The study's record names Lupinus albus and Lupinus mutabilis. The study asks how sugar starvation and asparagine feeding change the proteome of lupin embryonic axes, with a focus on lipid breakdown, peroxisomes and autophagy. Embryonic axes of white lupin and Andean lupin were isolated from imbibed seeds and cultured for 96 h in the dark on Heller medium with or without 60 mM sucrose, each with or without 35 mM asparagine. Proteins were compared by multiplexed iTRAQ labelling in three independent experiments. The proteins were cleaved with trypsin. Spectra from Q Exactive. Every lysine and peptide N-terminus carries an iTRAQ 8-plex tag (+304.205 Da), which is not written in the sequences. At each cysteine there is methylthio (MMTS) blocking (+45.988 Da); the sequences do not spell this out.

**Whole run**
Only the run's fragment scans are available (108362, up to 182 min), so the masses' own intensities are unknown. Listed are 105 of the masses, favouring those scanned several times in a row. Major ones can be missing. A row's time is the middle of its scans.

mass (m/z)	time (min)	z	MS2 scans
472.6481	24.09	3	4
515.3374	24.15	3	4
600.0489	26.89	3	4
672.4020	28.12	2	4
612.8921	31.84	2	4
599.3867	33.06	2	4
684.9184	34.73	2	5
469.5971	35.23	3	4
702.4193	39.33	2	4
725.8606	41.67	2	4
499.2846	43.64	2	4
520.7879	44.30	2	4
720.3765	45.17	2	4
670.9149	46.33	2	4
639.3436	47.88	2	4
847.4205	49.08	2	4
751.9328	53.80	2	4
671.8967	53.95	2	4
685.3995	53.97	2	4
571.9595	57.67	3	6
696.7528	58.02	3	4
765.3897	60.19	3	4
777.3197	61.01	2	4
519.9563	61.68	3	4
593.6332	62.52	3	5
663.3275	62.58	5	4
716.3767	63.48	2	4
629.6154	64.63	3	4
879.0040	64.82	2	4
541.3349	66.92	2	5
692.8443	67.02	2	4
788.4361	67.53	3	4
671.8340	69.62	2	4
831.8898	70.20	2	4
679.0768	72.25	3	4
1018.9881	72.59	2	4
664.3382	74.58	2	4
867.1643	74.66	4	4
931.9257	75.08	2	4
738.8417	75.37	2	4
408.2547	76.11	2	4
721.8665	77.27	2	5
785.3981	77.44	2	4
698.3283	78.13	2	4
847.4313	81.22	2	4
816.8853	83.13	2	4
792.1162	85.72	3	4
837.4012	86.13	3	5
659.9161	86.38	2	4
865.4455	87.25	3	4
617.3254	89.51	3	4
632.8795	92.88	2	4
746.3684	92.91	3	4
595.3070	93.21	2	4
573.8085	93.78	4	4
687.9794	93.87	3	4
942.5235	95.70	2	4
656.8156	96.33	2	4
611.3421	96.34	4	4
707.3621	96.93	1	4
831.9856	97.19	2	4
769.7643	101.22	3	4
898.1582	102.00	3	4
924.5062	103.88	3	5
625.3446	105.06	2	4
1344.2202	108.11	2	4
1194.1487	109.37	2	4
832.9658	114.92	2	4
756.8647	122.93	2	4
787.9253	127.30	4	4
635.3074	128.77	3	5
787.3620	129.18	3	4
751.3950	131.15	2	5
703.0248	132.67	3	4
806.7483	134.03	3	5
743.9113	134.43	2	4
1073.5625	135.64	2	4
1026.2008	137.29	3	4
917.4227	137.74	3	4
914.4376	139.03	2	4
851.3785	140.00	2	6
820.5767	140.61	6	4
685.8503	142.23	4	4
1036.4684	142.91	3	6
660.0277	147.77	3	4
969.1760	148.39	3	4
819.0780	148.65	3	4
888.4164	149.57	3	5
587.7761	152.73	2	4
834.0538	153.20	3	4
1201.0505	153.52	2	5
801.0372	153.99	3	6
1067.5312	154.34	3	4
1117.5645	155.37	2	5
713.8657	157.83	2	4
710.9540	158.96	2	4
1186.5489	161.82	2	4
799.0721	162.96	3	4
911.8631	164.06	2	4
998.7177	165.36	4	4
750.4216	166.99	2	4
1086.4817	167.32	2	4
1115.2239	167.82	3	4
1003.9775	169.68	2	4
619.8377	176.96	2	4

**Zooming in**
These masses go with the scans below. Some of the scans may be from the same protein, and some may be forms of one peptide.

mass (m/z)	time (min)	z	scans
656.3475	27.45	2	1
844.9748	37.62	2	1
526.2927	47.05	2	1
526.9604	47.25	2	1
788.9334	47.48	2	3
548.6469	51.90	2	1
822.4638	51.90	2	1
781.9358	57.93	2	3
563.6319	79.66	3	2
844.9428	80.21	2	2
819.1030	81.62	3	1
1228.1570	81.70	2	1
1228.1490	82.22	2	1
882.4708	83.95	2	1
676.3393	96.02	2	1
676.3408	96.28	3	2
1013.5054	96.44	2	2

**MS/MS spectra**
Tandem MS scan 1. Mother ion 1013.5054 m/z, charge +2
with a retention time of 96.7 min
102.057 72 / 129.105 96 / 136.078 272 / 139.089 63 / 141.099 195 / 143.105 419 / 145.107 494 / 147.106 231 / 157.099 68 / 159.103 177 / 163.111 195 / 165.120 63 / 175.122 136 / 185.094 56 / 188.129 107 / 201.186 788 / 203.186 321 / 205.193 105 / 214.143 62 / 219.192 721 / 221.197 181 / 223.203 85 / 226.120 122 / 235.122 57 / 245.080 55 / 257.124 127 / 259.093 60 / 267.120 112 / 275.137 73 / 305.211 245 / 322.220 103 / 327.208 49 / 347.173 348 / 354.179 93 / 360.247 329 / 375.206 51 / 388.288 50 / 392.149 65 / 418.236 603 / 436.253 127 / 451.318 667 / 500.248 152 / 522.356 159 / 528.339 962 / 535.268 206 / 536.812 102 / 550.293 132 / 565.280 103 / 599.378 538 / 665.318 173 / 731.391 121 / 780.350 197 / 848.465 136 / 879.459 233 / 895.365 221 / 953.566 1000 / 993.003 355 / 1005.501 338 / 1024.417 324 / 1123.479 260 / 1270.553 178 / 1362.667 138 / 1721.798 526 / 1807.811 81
Match: NMDDDEVFSFAK - 0.95
Protein: Putative pyridoxal 5'-phosphate synthase (Glutamine hydrolyzing) (Lalb_Chr18g0054921, A0A6A4NV30, Lupinus albus)
Fragment assignments: 305.21 (whole tag), 451.32 (y1), 522.36 (y2), 550.29 (b2), 665.32 (b3), 780.35 (b4), 895.37 (b5), 1024.42 (b6), 1123.48 (b7), 1270.55 (b8)

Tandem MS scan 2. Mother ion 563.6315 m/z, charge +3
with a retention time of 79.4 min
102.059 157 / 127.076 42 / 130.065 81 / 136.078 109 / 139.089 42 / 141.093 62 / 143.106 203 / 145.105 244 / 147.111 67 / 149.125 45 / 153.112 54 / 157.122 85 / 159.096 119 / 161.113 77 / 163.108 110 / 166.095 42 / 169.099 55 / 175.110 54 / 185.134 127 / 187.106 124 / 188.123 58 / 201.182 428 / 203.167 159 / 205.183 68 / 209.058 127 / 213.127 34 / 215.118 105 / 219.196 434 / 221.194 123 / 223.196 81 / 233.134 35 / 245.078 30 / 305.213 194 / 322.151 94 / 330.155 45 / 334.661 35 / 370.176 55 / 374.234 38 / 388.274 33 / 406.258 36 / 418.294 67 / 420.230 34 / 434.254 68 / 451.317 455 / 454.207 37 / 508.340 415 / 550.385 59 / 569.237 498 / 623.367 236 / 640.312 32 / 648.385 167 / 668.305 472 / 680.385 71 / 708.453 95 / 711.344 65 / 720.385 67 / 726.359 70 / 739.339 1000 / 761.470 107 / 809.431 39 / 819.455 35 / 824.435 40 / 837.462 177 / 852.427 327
Match: CDVAIVDDGK - 0.99
Protein: Putative villin headpiece, villin/Gelsolin, ADF-H/Gelsolin-like domain-containing protein (Lalb_Chr25g0287131, A0A6A4MW91, Lupinus albus)
Fragment assignments: 305.21 (whole tag), 451.32 (y1), 454.21 (b1), 508.34 (y2), 569.24 (b2), 623.37 (y3), 640.31 (a3), 668.31 (b3), 711.34 (a4), 720.39 (y4-H2O), 739.34 (b4), 819.46 (y5-H2O), 824.44 (a5), 837.46 (y5), 852.43 (b5)

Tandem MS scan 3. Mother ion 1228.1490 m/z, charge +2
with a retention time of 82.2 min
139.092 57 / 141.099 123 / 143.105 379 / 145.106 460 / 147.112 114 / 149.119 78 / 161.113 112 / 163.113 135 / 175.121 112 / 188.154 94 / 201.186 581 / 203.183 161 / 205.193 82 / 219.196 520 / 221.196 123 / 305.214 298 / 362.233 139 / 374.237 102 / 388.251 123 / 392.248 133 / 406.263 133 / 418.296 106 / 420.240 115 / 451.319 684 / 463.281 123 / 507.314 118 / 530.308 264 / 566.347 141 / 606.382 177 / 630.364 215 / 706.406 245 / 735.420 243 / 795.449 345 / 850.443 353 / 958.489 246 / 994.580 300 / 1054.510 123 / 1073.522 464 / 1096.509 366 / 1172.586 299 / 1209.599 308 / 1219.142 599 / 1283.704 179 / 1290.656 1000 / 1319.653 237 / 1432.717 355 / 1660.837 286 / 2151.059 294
Match: SSLNHDDVFILDTQDK - 0.99
Protein: Putative villin headpiece, villin/Gelsolin, ADF-H/Gelsolin-like domain-containing protein (Lalb_Chr25g0287131, A0A6A4MW91, Lupinus albus)
Fragment assignments: 305.21 (whole tag), 392.25 (b1), 451.32 (y1), 566.35 (y2), 706.41 (b4), 795.45 (y4), 958.49 (b6), 1073.52 (b7), 1172.59 (b8), 1219.14 (prec-H2O 2+), 1283.70 (y8), 1319.65 (b9), 1432.72 (b10), 1660.84 (b12)

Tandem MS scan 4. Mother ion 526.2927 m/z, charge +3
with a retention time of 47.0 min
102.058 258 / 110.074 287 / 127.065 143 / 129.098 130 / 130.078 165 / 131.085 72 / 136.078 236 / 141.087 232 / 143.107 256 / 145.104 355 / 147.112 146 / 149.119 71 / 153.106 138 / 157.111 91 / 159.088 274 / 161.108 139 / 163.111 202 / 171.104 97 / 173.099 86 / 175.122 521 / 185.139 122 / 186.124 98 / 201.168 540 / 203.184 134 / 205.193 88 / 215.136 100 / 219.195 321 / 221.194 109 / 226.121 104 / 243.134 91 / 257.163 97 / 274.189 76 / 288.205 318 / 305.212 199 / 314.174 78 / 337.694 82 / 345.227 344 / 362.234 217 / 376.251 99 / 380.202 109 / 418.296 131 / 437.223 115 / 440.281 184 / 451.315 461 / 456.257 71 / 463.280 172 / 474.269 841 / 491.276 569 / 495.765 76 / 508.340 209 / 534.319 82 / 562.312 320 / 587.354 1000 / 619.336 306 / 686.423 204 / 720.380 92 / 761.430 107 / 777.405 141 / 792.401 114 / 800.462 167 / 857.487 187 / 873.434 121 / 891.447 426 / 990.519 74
Match: GEAGTGNVIEAVR - 0.99
Protein: Putative pyridoxal 5'-phosphate synthase (Glutamine hydrolyzing) (Lalb_Chr18g0054921, A0A6A4NV30, Lupinus albus)
Fragment assignments: 175.12 (y1), 243.13 (int(IE)), 257.16 (y2-NH3), 274.19 (y2), 305.21 (whole tag), 314.17 (int(IEA)), 345.23 (y3), 362.23 (b1), 456.26 (y4-H2O), 463.28 (a2), 474.27 (y4), 491.28 (b2), 534.32 (a3), 562.31 (b3), 587.35 (y5), 619.34 (b4), 686.42 (y6), 720.38 (b5), 777.41 (b6), 800.46 (y7), 857.49 (y8), 873.43 (b7-H2O), 891.45 (b7), 990.52 (b8)

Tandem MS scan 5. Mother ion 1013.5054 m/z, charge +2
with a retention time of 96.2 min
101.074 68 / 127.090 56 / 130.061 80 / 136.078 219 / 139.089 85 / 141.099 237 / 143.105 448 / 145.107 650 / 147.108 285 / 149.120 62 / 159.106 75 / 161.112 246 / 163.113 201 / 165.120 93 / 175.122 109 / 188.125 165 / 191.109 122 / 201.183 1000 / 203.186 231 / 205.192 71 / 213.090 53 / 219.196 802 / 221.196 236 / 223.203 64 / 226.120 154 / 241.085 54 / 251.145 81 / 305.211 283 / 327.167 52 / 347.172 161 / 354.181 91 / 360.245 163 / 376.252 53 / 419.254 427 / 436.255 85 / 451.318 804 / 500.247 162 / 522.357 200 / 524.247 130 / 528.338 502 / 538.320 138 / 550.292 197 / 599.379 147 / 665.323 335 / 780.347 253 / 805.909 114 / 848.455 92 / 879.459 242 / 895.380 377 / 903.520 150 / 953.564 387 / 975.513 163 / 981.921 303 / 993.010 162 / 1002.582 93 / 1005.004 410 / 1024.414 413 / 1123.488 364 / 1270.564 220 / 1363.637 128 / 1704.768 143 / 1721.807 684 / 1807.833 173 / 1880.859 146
The same precursor as scan 1. Recurring here: that scan's b3, b4, b5, b6, b7, b8, y1 and y2.
Match: NMDDDEVFSFAK - 0.99
Protein: Putative pyridoxal 5'-phosphate synthase (Glutamine hydrolyzing) (Lalb_Chr18g0054921, A0A6A4NV30, Lupinus albus)
Fragment assignments: 305.21 (whole tag), 419.25 (b1), 451.32 (y1), 522.36 (y2), 550.29 (b2), 665.32 (b3), 780.35 (b4), 895.38 (b5), 903.52 (y5), 1002.58 (y6), 1005.00 (prec-NH3 2+), 1024.41 (b6), 1123.49 (b7), 1270.56 (b8)

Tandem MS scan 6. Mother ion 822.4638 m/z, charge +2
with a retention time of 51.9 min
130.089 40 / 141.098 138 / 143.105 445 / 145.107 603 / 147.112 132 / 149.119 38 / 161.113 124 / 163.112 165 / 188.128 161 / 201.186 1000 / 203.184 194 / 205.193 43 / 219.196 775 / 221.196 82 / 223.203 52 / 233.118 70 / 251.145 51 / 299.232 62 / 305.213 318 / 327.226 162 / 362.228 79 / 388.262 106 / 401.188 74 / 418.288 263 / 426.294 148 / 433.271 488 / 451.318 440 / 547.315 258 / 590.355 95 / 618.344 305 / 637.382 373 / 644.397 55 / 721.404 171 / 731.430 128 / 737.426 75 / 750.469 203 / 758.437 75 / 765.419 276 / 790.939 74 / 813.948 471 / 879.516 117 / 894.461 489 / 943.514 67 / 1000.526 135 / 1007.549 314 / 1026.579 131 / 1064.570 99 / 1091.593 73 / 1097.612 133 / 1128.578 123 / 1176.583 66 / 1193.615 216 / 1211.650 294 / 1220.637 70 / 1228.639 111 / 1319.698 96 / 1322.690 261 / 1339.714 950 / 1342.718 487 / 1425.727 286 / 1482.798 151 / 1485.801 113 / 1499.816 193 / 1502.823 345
Match: QNAFEIGEK - 0.99
Protein: Putative villin headpiece, villin/Gelsolin, ADF-H/Gelsolin-like domain-containing protein (Lalb_Chr25g0287131, A0A6A4MW91, Lupinus albus)
Fragment assignments: 305.21 (whole tag), 433.27 (b1), 451.32 (y1), 547.32 (b2), 590.36 (a3), 618.34 (b3), 637.38 (y3), 737.43 (a4), 750.47 (y4), 765.42 (b4), 813.95 (prec-NH3 2+), 879.52 (y5), 894.46 (b5), 1007.55 (b6), 1026.58 (y6), 1064.57 (b7), 1097.61 (y7), 1176.58 (b8-NH3), 1193.62 (b8), 1211.65 (y8)

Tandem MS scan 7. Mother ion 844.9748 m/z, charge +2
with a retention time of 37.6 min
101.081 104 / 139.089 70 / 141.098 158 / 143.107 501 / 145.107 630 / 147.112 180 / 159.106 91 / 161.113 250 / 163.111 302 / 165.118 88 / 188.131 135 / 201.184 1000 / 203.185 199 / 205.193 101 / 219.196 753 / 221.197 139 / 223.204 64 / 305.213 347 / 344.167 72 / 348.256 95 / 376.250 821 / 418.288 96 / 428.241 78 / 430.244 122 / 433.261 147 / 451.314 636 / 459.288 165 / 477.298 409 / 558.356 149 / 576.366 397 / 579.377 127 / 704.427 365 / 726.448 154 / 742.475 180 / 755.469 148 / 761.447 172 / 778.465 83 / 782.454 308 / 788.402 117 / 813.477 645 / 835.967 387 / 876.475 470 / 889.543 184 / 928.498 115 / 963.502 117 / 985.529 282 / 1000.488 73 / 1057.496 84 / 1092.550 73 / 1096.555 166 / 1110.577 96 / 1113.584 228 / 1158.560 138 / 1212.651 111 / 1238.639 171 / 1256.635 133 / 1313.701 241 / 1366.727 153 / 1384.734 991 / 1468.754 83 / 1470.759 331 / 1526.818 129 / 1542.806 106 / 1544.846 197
Match: ATVQGN(deam)SFQK - 0.99
Protein: Putative villin headpiece, villin/Gelsolin, ADF-H/Gelsolin-like domain-containing protein (Lalb_Chr25g0287131, A0A6A4MW91, Lupinus albus)
Fragment assignments: 305.21 (whole tag), 348.26 (a1), 376.25 (b1), 451.31 (y1), 459.29 (b2-H2O), 477.30 (b2), 558.36 (b3-H2O), 576.37 (b3), 579.38 (y2), 704.43 (b4), 726.45 (y3), 761.45 (b5), 813.48 (y4), 835.97 (prec-H2O 2+), 876.48 (b6), 928.50 (y5), 963.50 (b7), 985.53 (y6), 1096.56 (y7-NH3), 1110.58 (b8), 1113.58 (y7), 1212.65 (y8), 1238.64 (b9), 1313.70 (y9)

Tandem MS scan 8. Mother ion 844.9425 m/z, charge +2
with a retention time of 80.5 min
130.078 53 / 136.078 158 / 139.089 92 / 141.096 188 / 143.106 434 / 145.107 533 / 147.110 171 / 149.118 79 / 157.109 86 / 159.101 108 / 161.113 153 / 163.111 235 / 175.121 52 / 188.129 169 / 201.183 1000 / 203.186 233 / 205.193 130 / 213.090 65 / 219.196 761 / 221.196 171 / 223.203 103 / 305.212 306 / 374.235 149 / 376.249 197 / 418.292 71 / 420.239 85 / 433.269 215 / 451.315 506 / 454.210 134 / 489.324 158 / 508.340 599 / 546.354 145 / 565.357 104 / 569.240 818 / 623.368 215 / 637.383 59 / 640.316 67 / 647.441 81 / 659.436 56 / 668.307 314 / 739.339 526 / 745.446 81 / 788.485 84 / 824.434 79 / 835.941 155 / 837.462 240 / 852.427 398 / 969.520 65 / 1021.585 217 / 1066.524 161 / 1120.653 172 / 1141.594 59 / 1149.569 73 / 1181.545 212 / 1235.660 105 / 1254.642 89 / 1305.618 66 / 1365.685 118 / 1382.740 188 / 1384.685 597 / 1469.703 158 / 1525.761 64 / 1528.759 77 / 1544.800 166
Same neutral mass as scan 2, at another charge. The peaks in common include scan 2's b2, b3, b4, b5, y1, y2, y3 and y5.
Match: CDVAIVDDGK - 0.99
Protein: Putative villin headpiece, villin/Gelsolin, ADF-H/Gelsolin-like domain-containing protein (Lalb_Chr25g0287131, A0A6A4MW91, Lupinus albus)
Fragment assignments: 305.21 (whole tag), 451.32 (y1), 454.21 (b1), 508.34 (y2), 569.24 (b2), 623.37 (y3), 640.32 (a3), 668.31 (b3), 739.34 (b4), 824.43 (a5), 835.94 (prec-H2O 2+), 837.46 (y5), 852.43 (b5), 1021.59 (y7), 1066.52 (b7), 1120.65 (y8), 1181.55 (b8)

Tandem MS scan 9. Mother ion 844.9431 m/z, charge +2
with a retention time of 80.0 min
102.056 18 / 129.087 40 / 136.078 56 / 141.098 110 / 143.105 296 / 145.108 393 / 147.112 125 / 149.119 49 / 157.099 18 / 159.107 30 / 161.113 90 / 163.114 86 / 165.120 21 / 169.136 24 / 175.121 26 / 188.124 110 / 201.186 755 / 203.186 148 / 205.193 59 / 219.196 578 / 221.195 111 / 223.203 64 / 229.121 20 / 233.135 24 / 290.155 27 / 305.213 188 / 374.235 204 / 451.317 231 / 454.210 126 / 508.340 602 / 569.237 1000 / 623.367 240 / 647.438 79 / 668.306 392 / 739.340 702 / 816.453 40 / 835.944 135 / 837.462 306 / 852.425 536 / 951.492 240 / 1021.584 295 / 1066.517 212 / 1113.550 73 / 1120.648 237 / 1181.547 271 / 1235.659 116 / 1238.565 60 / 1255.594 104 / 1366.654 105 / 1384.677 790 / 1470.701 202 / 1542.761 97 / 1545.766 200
The same neutral mass as scan 2, in a different charge state. Recurring here: that scan's b2, b3, b4, b5, y1, y2, y3 and y5.
Match: CDVAIVDDGK - 0.99
Protein: Putative villin headpiece, villin/Gelsolin, ADF-H/Gelsolin-like domain-containing protein (Lalb_Chr25g0287131, A0A6A4MW91, Lupinus albus)
Fragment assignments: 305.21 (whole tag), 451.32 (y1), 454.21 (b1), 508.34 (y2), 569.24 (b2), 623.37 (y3), 668.31 (b3), 739.34 (b4), 835.94 (prec-H2O 2+), 837.46 (y5), 852.43 (b5), 951.49 (b6), 1021.58 (y7), 1066.52 (b7), 1120.65 (y8), 1181.55 (b8), 1238.57 (b9)

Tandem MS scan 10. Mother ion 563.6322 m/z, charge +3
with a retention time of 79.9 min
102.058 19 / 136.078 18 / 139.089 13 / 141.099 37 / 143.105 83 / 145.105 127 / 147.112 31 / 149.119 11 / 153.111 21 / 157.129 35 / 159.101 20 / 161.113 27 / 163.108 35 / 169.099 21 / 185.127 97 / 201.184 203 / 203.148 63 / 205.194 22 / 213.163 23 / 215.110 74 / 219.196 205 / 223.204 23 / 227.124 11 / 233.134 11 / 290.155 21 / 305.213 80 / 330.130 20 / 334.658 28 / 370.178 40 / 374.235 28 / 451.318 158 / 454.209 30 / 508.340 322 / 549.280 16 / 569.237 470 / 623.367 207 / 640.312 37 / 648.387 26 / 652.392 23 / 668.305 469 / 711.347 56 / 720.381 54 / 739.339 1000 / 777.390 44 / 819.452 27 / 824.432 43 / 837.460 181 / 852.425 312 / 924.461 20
Same precursor as scan 2. The peaks in common include that scan's b2, b3, b4, b5, y1, y2, y3 and y5.
Match: CDVAIVDDGK - 0.99
Protein: Putative villin headpiece, villin/Gelsolin, ADF-H/Gelsolin-like domain-containing protein (Lalb_Chr25g0287131, A0A6A4MW91, Lupinus albus)
Fragment assignments: 185.13 (int(AI)), 305.21 (whole tag), 330.13 (int(VDD)), 451.32 (y1), 454.21 (b1), 508.34 (y2), 569.24 (b2), 623.37 (y3), 640.31 (a3), 668.31 (b3), 711.35 (a4), 720.38 (y4-H2O), 739.34 (b4), 819.45 (y5-H2O), 824.43 (a5), 837.46 (y5), 852.43 (b5)

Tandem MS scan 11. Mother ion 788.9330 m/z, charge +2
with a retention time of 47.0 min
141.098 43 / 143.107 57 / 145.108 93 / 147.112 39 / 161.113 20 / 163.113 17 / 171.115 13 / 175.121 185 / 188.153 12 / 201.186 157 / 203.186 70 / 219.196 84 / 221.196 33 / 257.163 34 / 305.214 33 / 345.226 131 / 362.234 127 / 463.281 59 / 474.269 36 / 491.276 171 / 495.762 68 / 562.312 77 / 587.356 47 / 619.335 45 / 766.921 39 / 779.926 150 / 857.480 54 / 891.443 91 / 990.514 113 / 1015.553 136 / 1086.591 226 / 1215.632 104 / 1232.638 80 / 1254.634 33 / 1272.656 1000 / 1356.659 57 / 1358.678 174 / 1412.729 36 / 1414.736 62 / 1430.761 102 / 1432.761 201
Same neutral mass as scan 4, at another charge and at about the same time. Recurring here: scan 4's b4, b7, b8, y1, y3, y4, y5 and y8.
Match: GEAGTGNVIEAVR - 0.99
Protein: Putative pyridoxal 5'-phosphate synthase (Glutamine hydrolyzing) (Lalb_Chr18g0054921, A0A6A4NV30, Lupinus albus)
Fragment assignments: 171.12 (int(AV)), 175.12 (y1), 257.16 (y2-NH3), 305.21 (whole tag), 345.23 (y3), 362.23 (b1), 463.28 (a2), 474.27 (y4), 491.28 (b2), 562.31 (b3), 587.36 (y5), 619.34 (b4), 779.93 (prec-H2O 2+), 857.48 (y8), 891.44 (b7), 990.51 (b8), 1015.55 (y10), 1086.59 (y11), 1215.63 (y12), 1232.64 (b10)

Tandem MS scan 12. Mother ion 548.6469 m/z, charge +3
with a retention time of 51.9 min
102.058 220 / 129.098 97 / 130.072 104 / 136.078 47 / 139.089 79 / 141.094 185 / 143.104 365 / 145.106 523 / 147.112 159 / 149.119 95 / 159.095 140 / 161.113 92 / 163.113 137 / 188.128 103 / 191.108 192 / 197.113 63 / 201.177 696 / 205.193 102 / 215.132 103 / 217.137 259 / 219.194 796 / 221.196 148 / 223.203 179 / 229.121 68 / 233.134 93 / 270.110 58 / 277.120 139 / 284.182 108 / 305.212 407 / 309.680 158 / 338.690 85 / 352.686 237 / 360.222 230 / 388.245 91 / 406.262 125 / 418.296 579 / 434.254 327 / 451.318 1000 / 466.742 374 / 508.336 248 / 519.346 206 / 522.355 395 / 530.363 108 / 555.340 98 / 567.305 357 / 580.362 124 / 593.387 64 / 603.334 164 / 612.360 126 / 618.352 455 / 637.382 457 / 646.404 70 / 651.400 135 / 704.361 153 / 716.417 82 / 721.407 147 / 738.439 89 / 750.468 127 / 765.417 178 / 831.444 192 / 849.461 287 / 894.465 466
The same neutral mass as scan 6, in a different charge state and at about the same time. The peaks in common include that scan's b3, b4, b5, y1, y3 and y4.
Match: QNAFEIGEK - 0.99
Protein: Putative villin headpiece, villin/Gelsolin, ADF-H/Gelsolin-like domain-containing protein (Lalb_Chr25g0287131, A0A6A4MW91, Lupinus albus)
Fragment assignments: 305.21 (whole tag), 451.32 (y1), 580.36 (y2), 618.35 (b3), 637.38 (y3), 750.47 (y4), 765.42 (b4), 894.47 (b5)

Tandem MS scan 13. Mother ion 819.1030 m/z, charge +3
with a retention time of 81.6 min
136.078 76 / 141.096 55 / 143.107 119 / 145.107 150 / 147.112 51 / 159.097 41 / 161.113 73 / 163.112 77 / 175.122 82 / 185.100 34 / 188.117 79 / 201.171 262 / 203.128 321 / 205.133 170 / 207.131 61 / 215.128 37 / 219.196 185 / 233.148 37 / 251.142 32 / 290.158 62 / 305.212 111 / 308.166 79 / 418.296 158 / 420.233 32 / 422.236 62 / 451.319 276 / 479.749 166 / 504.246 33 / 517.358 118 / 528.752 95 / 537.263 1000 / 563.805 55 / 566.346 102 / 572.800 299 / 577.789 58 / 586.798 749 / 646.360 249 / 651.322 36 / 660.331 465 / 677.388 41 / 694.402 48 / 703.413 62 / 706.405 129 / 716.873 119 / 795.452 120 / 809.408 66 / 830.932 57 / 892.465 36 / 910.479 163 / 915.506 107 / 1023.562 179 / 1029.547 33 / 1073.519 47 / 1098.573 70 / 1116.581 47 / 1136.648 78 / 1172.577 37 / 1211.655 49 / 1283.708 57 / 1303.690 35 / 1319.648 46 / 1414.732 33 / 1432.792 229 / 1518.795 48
The same neutral mass as scan 3, in a different charge state. Shared peaks include scan 3's b4, b7, b8, b9, y1, y2, y4 and y8.
Match: SSLNHDDVFILDTQDK - 0.99
Protein: Putative villin headpiece, villin/Gelsolin, ADF-H/Gelsolin-like domain-containing protein (Lalb_Chr25g0287131, A0A6A4MW91, Lupinus albus)
Fragment assignments: 305.21 (whole tag), 422.24 (b5 2+), 451.32 (y1), 479.75 (b6 2+), 528.75 (b7-NH3 2+), 537.26 (b7 2+), 566.35 (y2), 577.79 (b8-H2O 2+), 586.80 (b8 2+), 651.32 (b9-H2O 2+), 660.33 (b9 2+), 694.40 (y3), 706.41 (b4), 716.87 (b10 2+), 795.45 (y4), 830.93 (b12 2+), 892.47 (y5-H2O), 910.48 (y5), 1023.56 (y6), 1073.52 (b7), 1136.65 (y7), 1172.58 (b8), 1283.71 (y8), 1319.65 (b9), 1414.73 (b10-H2O)

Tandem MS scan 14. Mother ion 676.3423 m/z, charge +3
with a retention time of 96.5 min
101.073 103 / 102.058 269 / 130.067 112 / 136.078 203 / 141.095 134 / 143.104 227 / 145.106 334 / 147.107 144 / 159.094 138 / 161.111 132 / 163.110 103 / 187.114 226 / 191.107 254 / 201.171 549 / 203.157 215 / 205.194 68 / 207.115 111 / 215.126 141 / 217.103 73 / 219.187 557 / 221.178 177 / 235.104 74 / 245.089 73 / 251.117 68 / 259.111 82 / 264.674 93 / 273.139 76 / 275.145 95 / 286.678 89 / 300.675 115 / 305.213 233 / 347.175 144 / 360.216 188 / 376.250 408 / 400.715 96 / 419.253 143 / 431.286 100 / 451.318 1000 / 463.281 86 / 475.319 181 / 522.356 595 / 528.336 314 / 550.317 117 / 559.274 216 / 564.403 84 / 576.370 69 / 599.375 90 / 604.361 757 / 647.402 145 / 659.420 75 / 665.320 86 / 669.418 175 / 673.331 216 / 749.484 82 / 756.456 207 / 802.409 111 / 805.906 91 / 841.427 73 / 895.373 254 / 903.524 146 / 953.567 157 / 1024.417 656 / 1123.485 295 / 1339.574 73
Match: NMDDDEVFSFAK as its M+1 isotope - 0.99
Protein: Putative pyridoxal 5'-phosphate synthase (Glutamine hydrolyzing) (Lalb_Chr18g0054921, A0A6A4NV30, Lupinus albus)
Fragment assignments: 305.21 (whole tag), 419.25 (b1), 451.32 (y1), 522.36 (y2), 665.32 (b3), 669.42 (y3), 756.46 (y4), 895.37 (b5), 903.52 (y5), 1024.42 (b6), 1123.49 (b7), 1339.57 (b9-H2O)

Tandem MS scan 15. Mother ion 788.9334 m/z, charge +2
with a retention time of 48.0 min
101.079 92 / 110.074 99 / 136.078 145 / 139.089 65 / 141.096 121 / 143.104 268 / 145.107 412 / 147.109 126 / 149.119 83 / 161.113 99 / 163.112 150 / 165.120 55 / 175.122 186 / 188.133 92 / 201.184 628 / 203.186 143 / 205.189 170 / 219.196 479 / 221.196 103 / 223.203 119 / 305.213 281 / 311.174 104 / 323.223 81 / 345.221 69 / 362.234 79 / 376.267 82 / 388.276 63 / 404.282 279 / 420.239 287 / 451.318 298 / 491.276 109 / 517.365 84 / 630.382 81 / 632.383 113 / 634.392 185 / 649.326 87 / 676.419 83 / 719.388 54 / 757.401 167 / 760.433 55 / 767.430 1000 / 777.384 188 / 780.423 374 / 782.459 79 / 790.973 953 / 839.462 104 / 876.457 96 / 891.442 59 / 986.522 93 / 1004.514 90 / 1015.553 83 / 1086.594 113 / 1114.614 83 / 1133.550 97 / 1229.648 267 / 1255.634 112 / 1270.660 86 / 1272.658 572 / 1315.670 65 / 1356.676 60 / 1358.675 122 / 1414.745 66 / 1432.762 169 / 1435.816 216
Same precursor as scan 11. The peaks in common include scan 11's b1, b2, b7, y1, y3, y10 and y11.
Match: GEAGTGNVIEAVR - 0.90
Protein: Putative pyridoxal 5'-phosphate synthase (Glutamine hydrolyzing) (Lalb_Chr18g0054921, A0A6A4NV30, Lupinus albus)
Fragment assignments: 175.12 (y1), 305.21 (whole tag), 345.22 (y3), 362.23 (b1), 420.24 (y8-H2O 2+), 491.28 (b2), 780.42 (prec-NH3 2+), 782.46 (y7-H2O), 839.46 (y8-H2O), 891.44 (b7), 1015.55 (y10), 1086.59 (y11)

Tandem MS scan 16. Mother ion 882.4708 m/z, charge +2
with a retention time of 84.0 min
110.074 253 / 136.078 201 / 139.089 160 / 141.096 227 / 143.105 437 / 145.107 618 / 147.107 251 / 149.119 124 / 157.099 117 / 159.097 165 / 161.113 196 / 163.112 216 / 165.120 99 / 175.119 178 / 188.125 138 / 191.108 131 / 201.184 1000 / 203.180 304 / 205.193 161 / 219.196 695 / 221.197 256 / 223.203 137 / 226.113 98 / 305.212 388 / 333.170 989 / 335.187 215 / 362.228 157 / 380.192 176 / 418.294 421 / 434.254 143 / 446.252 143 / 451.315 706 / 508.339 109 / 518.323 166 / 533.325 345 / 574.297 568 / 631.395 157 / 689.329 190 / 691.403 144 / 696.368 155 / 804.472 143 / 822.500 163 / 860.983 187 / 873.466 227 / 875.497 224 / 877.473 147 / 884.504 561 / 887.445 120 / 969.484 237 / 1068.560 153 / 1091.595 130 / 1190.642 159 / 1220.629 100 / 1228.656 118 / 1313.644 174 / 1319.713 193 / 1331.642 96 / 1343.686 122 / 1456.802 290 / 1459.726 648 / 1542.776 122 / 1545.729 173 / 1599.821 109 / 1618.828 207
Match: GGVIMDVVN(deam)AEQAR - 0.50
Protein: Putative pyridoxal 5'-phosphate synthase (Glutamine hydrolyzing) (Lalb_Chr18g0054921, A0A6A4NV30, Lupinus albus), if the peptide is right
Fragment assignments: 175.12 (y1), 305.21 (whole tag), 362.23 (b1), 518.32 (b3), 574.30 (y5), 689.33 (y6), 873.47 (prec-H2O 2+), 877.47 (b6), 887.45 (y8), 1190.64 (b9)

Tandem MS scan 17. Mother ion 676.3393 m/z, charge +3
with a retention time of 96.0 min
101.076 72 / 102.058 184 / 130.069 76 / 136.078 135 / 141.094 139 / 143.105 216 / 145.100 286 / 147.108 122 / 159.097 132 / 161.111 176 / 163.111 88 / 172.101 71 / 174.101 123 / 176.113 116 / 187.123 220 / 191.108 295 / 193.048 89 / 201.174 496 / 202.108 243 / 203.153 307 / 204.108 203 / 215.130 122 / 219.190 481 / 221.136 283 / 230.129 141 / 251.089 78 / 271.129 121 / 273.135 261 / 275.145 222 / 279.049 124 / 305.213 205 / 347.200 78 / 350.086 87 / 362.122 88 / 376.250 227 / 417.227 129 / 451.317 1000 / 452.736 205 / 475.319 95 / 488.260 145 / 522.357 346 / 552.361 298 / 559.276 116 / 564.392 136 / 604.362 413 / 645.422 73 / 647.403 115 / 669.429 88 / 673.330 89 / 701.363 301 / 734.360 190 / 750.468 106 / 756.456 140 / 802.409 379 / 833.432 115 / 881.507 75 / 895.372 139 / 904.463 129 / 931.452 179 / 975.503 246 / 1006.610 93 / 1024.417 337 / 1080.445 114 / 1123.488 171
Match: NMDDDEVFSFAK as its M+1 isotope - 0.99
Protein: Putative pyridoxal 5'-phosphate synthase (Glutamine hydrolyzing) (Lalb_Chr18g0054921, A0A6A4NV30, Lupinus albus)
Fragment assignments: 305.21 (whole tag), 451.32 (y1), 522.36 (y2), 669.43 (y3), 756.46 (y4), 895.37 (b5), 1024.42 (b6), 1123.49 (b7)

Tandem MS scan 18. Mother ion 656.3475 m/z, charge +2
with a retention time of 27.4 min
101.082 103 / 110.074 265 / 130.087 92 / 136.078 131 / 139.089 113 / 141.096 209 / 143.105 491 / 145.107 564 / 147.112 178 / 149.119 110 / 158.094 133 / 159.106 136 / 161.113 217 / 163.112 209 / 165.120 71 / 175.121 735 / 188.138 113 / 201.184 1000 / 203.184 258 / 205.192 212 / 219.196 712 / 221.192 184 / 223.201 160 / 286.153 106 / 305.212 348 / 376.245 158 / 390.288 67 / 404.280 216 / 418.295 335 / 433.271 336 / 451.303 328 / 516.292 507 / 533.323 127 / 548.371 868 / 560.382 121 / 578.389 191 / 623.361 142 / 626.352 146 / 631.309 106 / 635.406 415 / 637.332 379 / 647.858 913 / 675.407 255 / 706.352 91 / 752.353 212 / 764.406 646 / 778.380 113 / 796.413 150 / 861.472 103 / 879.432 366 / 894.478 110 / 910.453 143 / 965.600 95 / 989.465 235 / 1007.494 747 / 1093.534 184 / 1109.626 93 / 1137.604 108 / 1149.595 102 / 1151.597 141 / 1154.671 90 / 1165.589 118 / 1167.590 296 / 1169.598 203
Match: QTFDNVQR - 0.90
Protein: Putative small GTPase superfamily, P-loop containing nucleoside triphosphate hydrolase (Lalb_Chr15g0084481, A0A6A4PDT8, Lupinus albus)
Fragment assignments: 158.09 (y1-NH3), 175.12 (y1), 286.15 (y2-NH3), 305.21 (whole tag), 433.27 (b1), 516.29 (y4), 631.31 (y5), 778.38 (y6), 796.41 (b4), 879.43 (y7), 910.45 (b5), 1137.60 (b7)

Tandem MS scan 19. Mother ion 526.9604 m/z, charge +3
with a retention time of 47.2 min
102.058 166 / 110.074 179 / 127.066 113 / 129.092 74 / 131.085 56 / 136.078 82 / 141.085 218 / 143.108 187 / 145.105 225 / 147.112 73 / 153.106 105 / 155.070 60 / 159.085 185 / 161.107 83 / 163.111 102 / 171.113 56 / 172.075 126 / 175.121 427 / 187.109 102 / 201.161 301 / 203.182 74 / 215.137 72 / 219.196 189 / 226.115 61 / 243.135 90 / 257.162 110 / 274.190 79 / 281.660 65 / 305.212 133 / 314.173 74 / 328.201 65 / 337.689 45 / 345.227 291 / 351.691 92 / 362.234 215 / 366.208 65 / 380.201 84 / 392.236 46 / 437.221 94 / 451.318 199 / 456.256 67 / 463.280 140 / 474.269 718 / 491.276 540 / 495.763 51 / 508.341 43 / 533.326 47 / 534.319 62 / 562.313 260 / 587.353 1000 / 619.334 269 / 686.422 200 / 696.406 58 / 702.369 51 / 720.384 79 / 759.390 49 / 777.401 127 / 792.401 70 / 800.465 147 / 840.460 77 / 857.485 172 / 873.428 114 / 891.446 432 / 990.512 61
Match: GEAGTGNVIEAVR as its M+2 isotope - 0.99
Protein: Putative pyridoxal 5'-phosphate synthase (Glutamine hydrolyzing) (Lalb_Chr18g0054921, A0A6A4NV30, Lupinus albus)
Fragment assignments: 171.11 (int(AV)), 175.12 (y1), 215.14 (int(IE-CO)), 243.14 (int(IE)), 257.16 (y2-NH3), 274.19 (y2), 305.21 (whole tag), 314.17 (int(IEA)), 328.20 (y3-NH3), 345.23 (y3), 362.23 (b1), 456.26 (y4-H2O), 463.28 (a2), 474.27 (y4), 491.28 (b2), 534.32 (a3), 562.31 (b3), 587.35 (y5), 619.33 (b4), 686.42 (y6), 702.37 (b5-H2O), 720.38 (b5), 759.39 (b6-H2O), 777.40 (b6), 800.47 (y7), 840.46 (y8-NH3), 857.49 (y8), 873.43 (b7-H2O), 891.45 (b7), 990.51 (b8)

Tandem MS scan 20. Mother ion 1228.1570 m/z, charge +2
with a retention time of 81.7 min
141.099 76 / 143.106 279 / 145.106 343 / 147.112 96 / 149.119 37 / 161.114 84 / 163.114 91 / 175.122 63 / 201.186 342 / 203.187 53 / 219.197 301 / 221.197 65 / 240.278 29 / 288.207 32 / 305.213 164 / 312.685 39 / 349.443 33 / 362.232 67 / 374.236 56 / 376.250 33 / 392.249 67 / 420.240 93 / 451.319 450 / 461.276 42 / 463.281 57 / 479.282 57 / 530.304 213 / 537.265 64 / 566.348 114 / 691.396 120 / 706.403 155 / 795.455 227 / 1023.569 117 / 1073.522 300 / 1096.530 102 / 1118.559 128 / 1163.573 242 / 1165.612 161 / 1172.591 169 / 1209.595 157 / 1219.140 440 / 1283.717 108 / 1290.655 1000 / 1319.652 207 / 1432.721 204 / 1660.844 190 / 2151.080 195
Same neutral mass as scan 13, in a different charge state and at about the same time. Recurring here: scan 13's b7, b8, b9, y1, y2, y4, y6 and y8.
Match: SSLNHDDVFILDTQDK - 0.90
Protein: Putative villin headpiece, villin/Gelsolin, ADF-H/Gelsolin-like domain-containing protein (Lalb_Chr25g0287131, A0A6A4MW91, Lupinus albus)
Fragment assignments: 305.21 (whole tag), 392.25 (b1), 451.32 (y1), 479.28 (b2), 566.35 (y2), 706.40 (b4), 795.46 (y4), 1023.57 (y6), 1073.52 (b7), 1172.59 (b8), 1219.14 (prec-H2O 2+), 1283.72 (y8), 1319.65 (b9), 1432.72 (b10), 1660.84 (b12)

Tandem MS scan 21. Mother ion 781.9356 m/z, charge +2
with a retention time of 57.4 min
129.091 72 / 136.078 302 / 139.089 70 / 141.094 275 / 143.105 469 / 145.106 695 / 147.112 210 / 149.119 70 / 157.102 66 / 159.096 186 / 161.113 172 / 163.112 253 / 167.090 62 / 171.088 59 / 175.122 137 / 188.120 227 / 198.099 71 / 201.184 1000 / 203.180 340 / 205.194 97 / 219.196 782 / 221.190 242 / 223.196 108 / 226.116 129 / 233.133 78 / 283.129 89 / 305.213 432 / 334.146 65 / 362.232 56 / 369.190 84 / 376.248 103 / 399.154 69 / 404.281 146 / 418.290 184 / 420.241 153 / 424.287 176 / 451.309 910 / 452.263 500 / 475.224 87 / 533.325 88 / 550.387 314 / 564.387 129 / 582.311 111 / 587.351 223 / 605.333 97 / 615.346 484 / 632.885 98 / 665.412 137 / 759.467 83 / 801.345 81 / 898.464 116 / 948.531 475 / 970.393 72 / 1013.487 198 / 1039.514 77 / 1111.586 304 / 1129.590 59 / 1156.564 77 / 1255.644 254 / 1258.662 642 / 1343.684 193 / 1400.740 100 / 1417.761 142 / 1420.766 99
Match: FYPADDVK - 0.98
Protein: Putative 60S ribosomal protein L6E (Lalb_Chr08g0238851, A0A6A4Q4F9, Lupinus albus)
Fragment assignments: 136.08 (Imm-Y), 305.21 (whole tag), 424.29 (a1), 550.39 (y2), 587.35 (a2), 615.35 (b2), 665.41 (y3), 898.46 (b5), 948.53 (y6), 1013.49 (b6), 1111.59 (y7)

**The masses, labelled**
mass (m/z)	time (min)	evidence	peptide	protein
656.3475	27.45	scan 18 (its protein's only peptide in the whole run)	QTFDNVQR	Putative small GTPase superfamily, P-loop containing nucleoside triphosphate hydrolase (A0A6A4PDT8) (rests on one peptide)
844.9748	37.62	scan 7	ATVQGN(deam)SFQK	Putative villin headpiece, villin/Gelsolin, ADF-H/Gelsolin-like domain-containing protein (A0A6A4MW91)
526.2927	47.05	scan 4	GEAGTGNVIEAVR	Putative pyridoxal 5'-phosphate synthase (Glutamine hydrolyzing) (A0A6A4NV30)
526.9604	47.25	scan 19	GEAGTGNVIEAVR as its M+2 isotope	Putative pyridoxal 5'-phosphate synthase (Glutamine hydrolyzing) (A0A6A4NV30)
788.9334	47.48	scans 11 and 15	GEAGTGNVIEAVR	Putative pyridoxal 5'-phosphate synthase (Glutamine hydrolyzing) (A0A6A4NV30)
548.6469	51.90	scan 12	QNAFEIGEK	Putative villin headpiece, villin/Gelsolin, ADF-H/Gelsolin-like domain-containing protein (A0A6A4MW91)
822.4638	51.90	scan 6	QNAFEIGEK	Putative villin headpiece, villin/Gelsolin, ADF-H/Gelsolin-like domain-containing protein (A0A6A4MW91)
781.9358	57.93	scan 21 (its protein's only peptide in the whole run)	FYPADDVK	Putative 60S ribosomal protein L6E (A0A6A4Q4F9) (rests on one peptide)
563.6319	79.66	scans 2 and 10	CDVAIVDDGK	Putative villin headpiece, villin/Gelsolin, ADF-H/Gelsolin-like domain-containing protein (A0A6A4MW91)
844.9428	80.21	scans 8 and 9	CDVAIVDDGK	Putative villin headpiece, villin/Gelsolin, ADF-H/Gelsolin-like domain-containing protein (A0A6A4MW91)
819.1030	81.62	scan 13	SSLNHDDVFILDTQDK	Putative villin headpiece, villin/Gelsolin, ADF-H/Gelsolin-like domain-containing protein (A0A6A4MW91)
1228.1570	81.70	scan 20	SSLNHDDVFILDTQDK	Putative villin headpiece, villin/Gelsolin, ADF-H/Gelsolin-like domain-containing protein (A0A6A4MW91)
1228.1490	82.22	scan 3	SSLNHDDVFILDTQDK	Putative villin headpiece, villin/Gelsolin, ADF-H/Gelsolin-like domain-containing protein (A0A6A4MW91)
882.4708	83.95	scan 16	GGVIMDVVN(deam)AEQAR (only a guess)	Putative pyridoxal 5'-phosphate synthase (Glutamine hydrolyzing) (A0A6A4NV30), if the peptide is right
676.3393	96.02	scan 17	NMDDDEVFSFAK as its M+1 isotope	Putative pyridoxal 5'-phosphate synthase (Glutamine hydrolyzing) (A0A6A4NV30)
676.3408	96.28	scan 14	NMDDDEVFSFAK as its M+1 isotope	Putative pyridoxal 5'-phosphate synthase (Glutamine hydrolyzing) (A0A6A4NV30)
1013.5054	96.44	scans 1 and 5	NMDDDEVFSFAK	Putative pyridoxal 5'-phosphate synthase (Glutamine hydrolyzing) (A0A6A4NV30)

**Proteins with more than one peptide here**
- Scans 1, 4, 5, 11, 14, 15, 17 and 19: 2 peptides of Putative pyridoxal 5'-phosphate synthase (Glutamine hydrolyzing) (Lalb_Chr18g0054921, A0A6A4NV30, Lupinus albus). These scans cover residues 166-178 and 192-203 of its 309 residues. Scan 16 may belong here too.
- Scans 2, 3, 6, 7, 8, 9, 10, 12, 13 and 20: 4 peptides of Putative villin headpiece, villin/Gelsolin, ADF-H/Gelsolin-like domain-containing protein (Lalb_Chr25g0287131, A0A6A4MW91, Lupinus albus). These scans cover residues 160-175, 208-217, 676-684 and 724-733 of its 981 residues.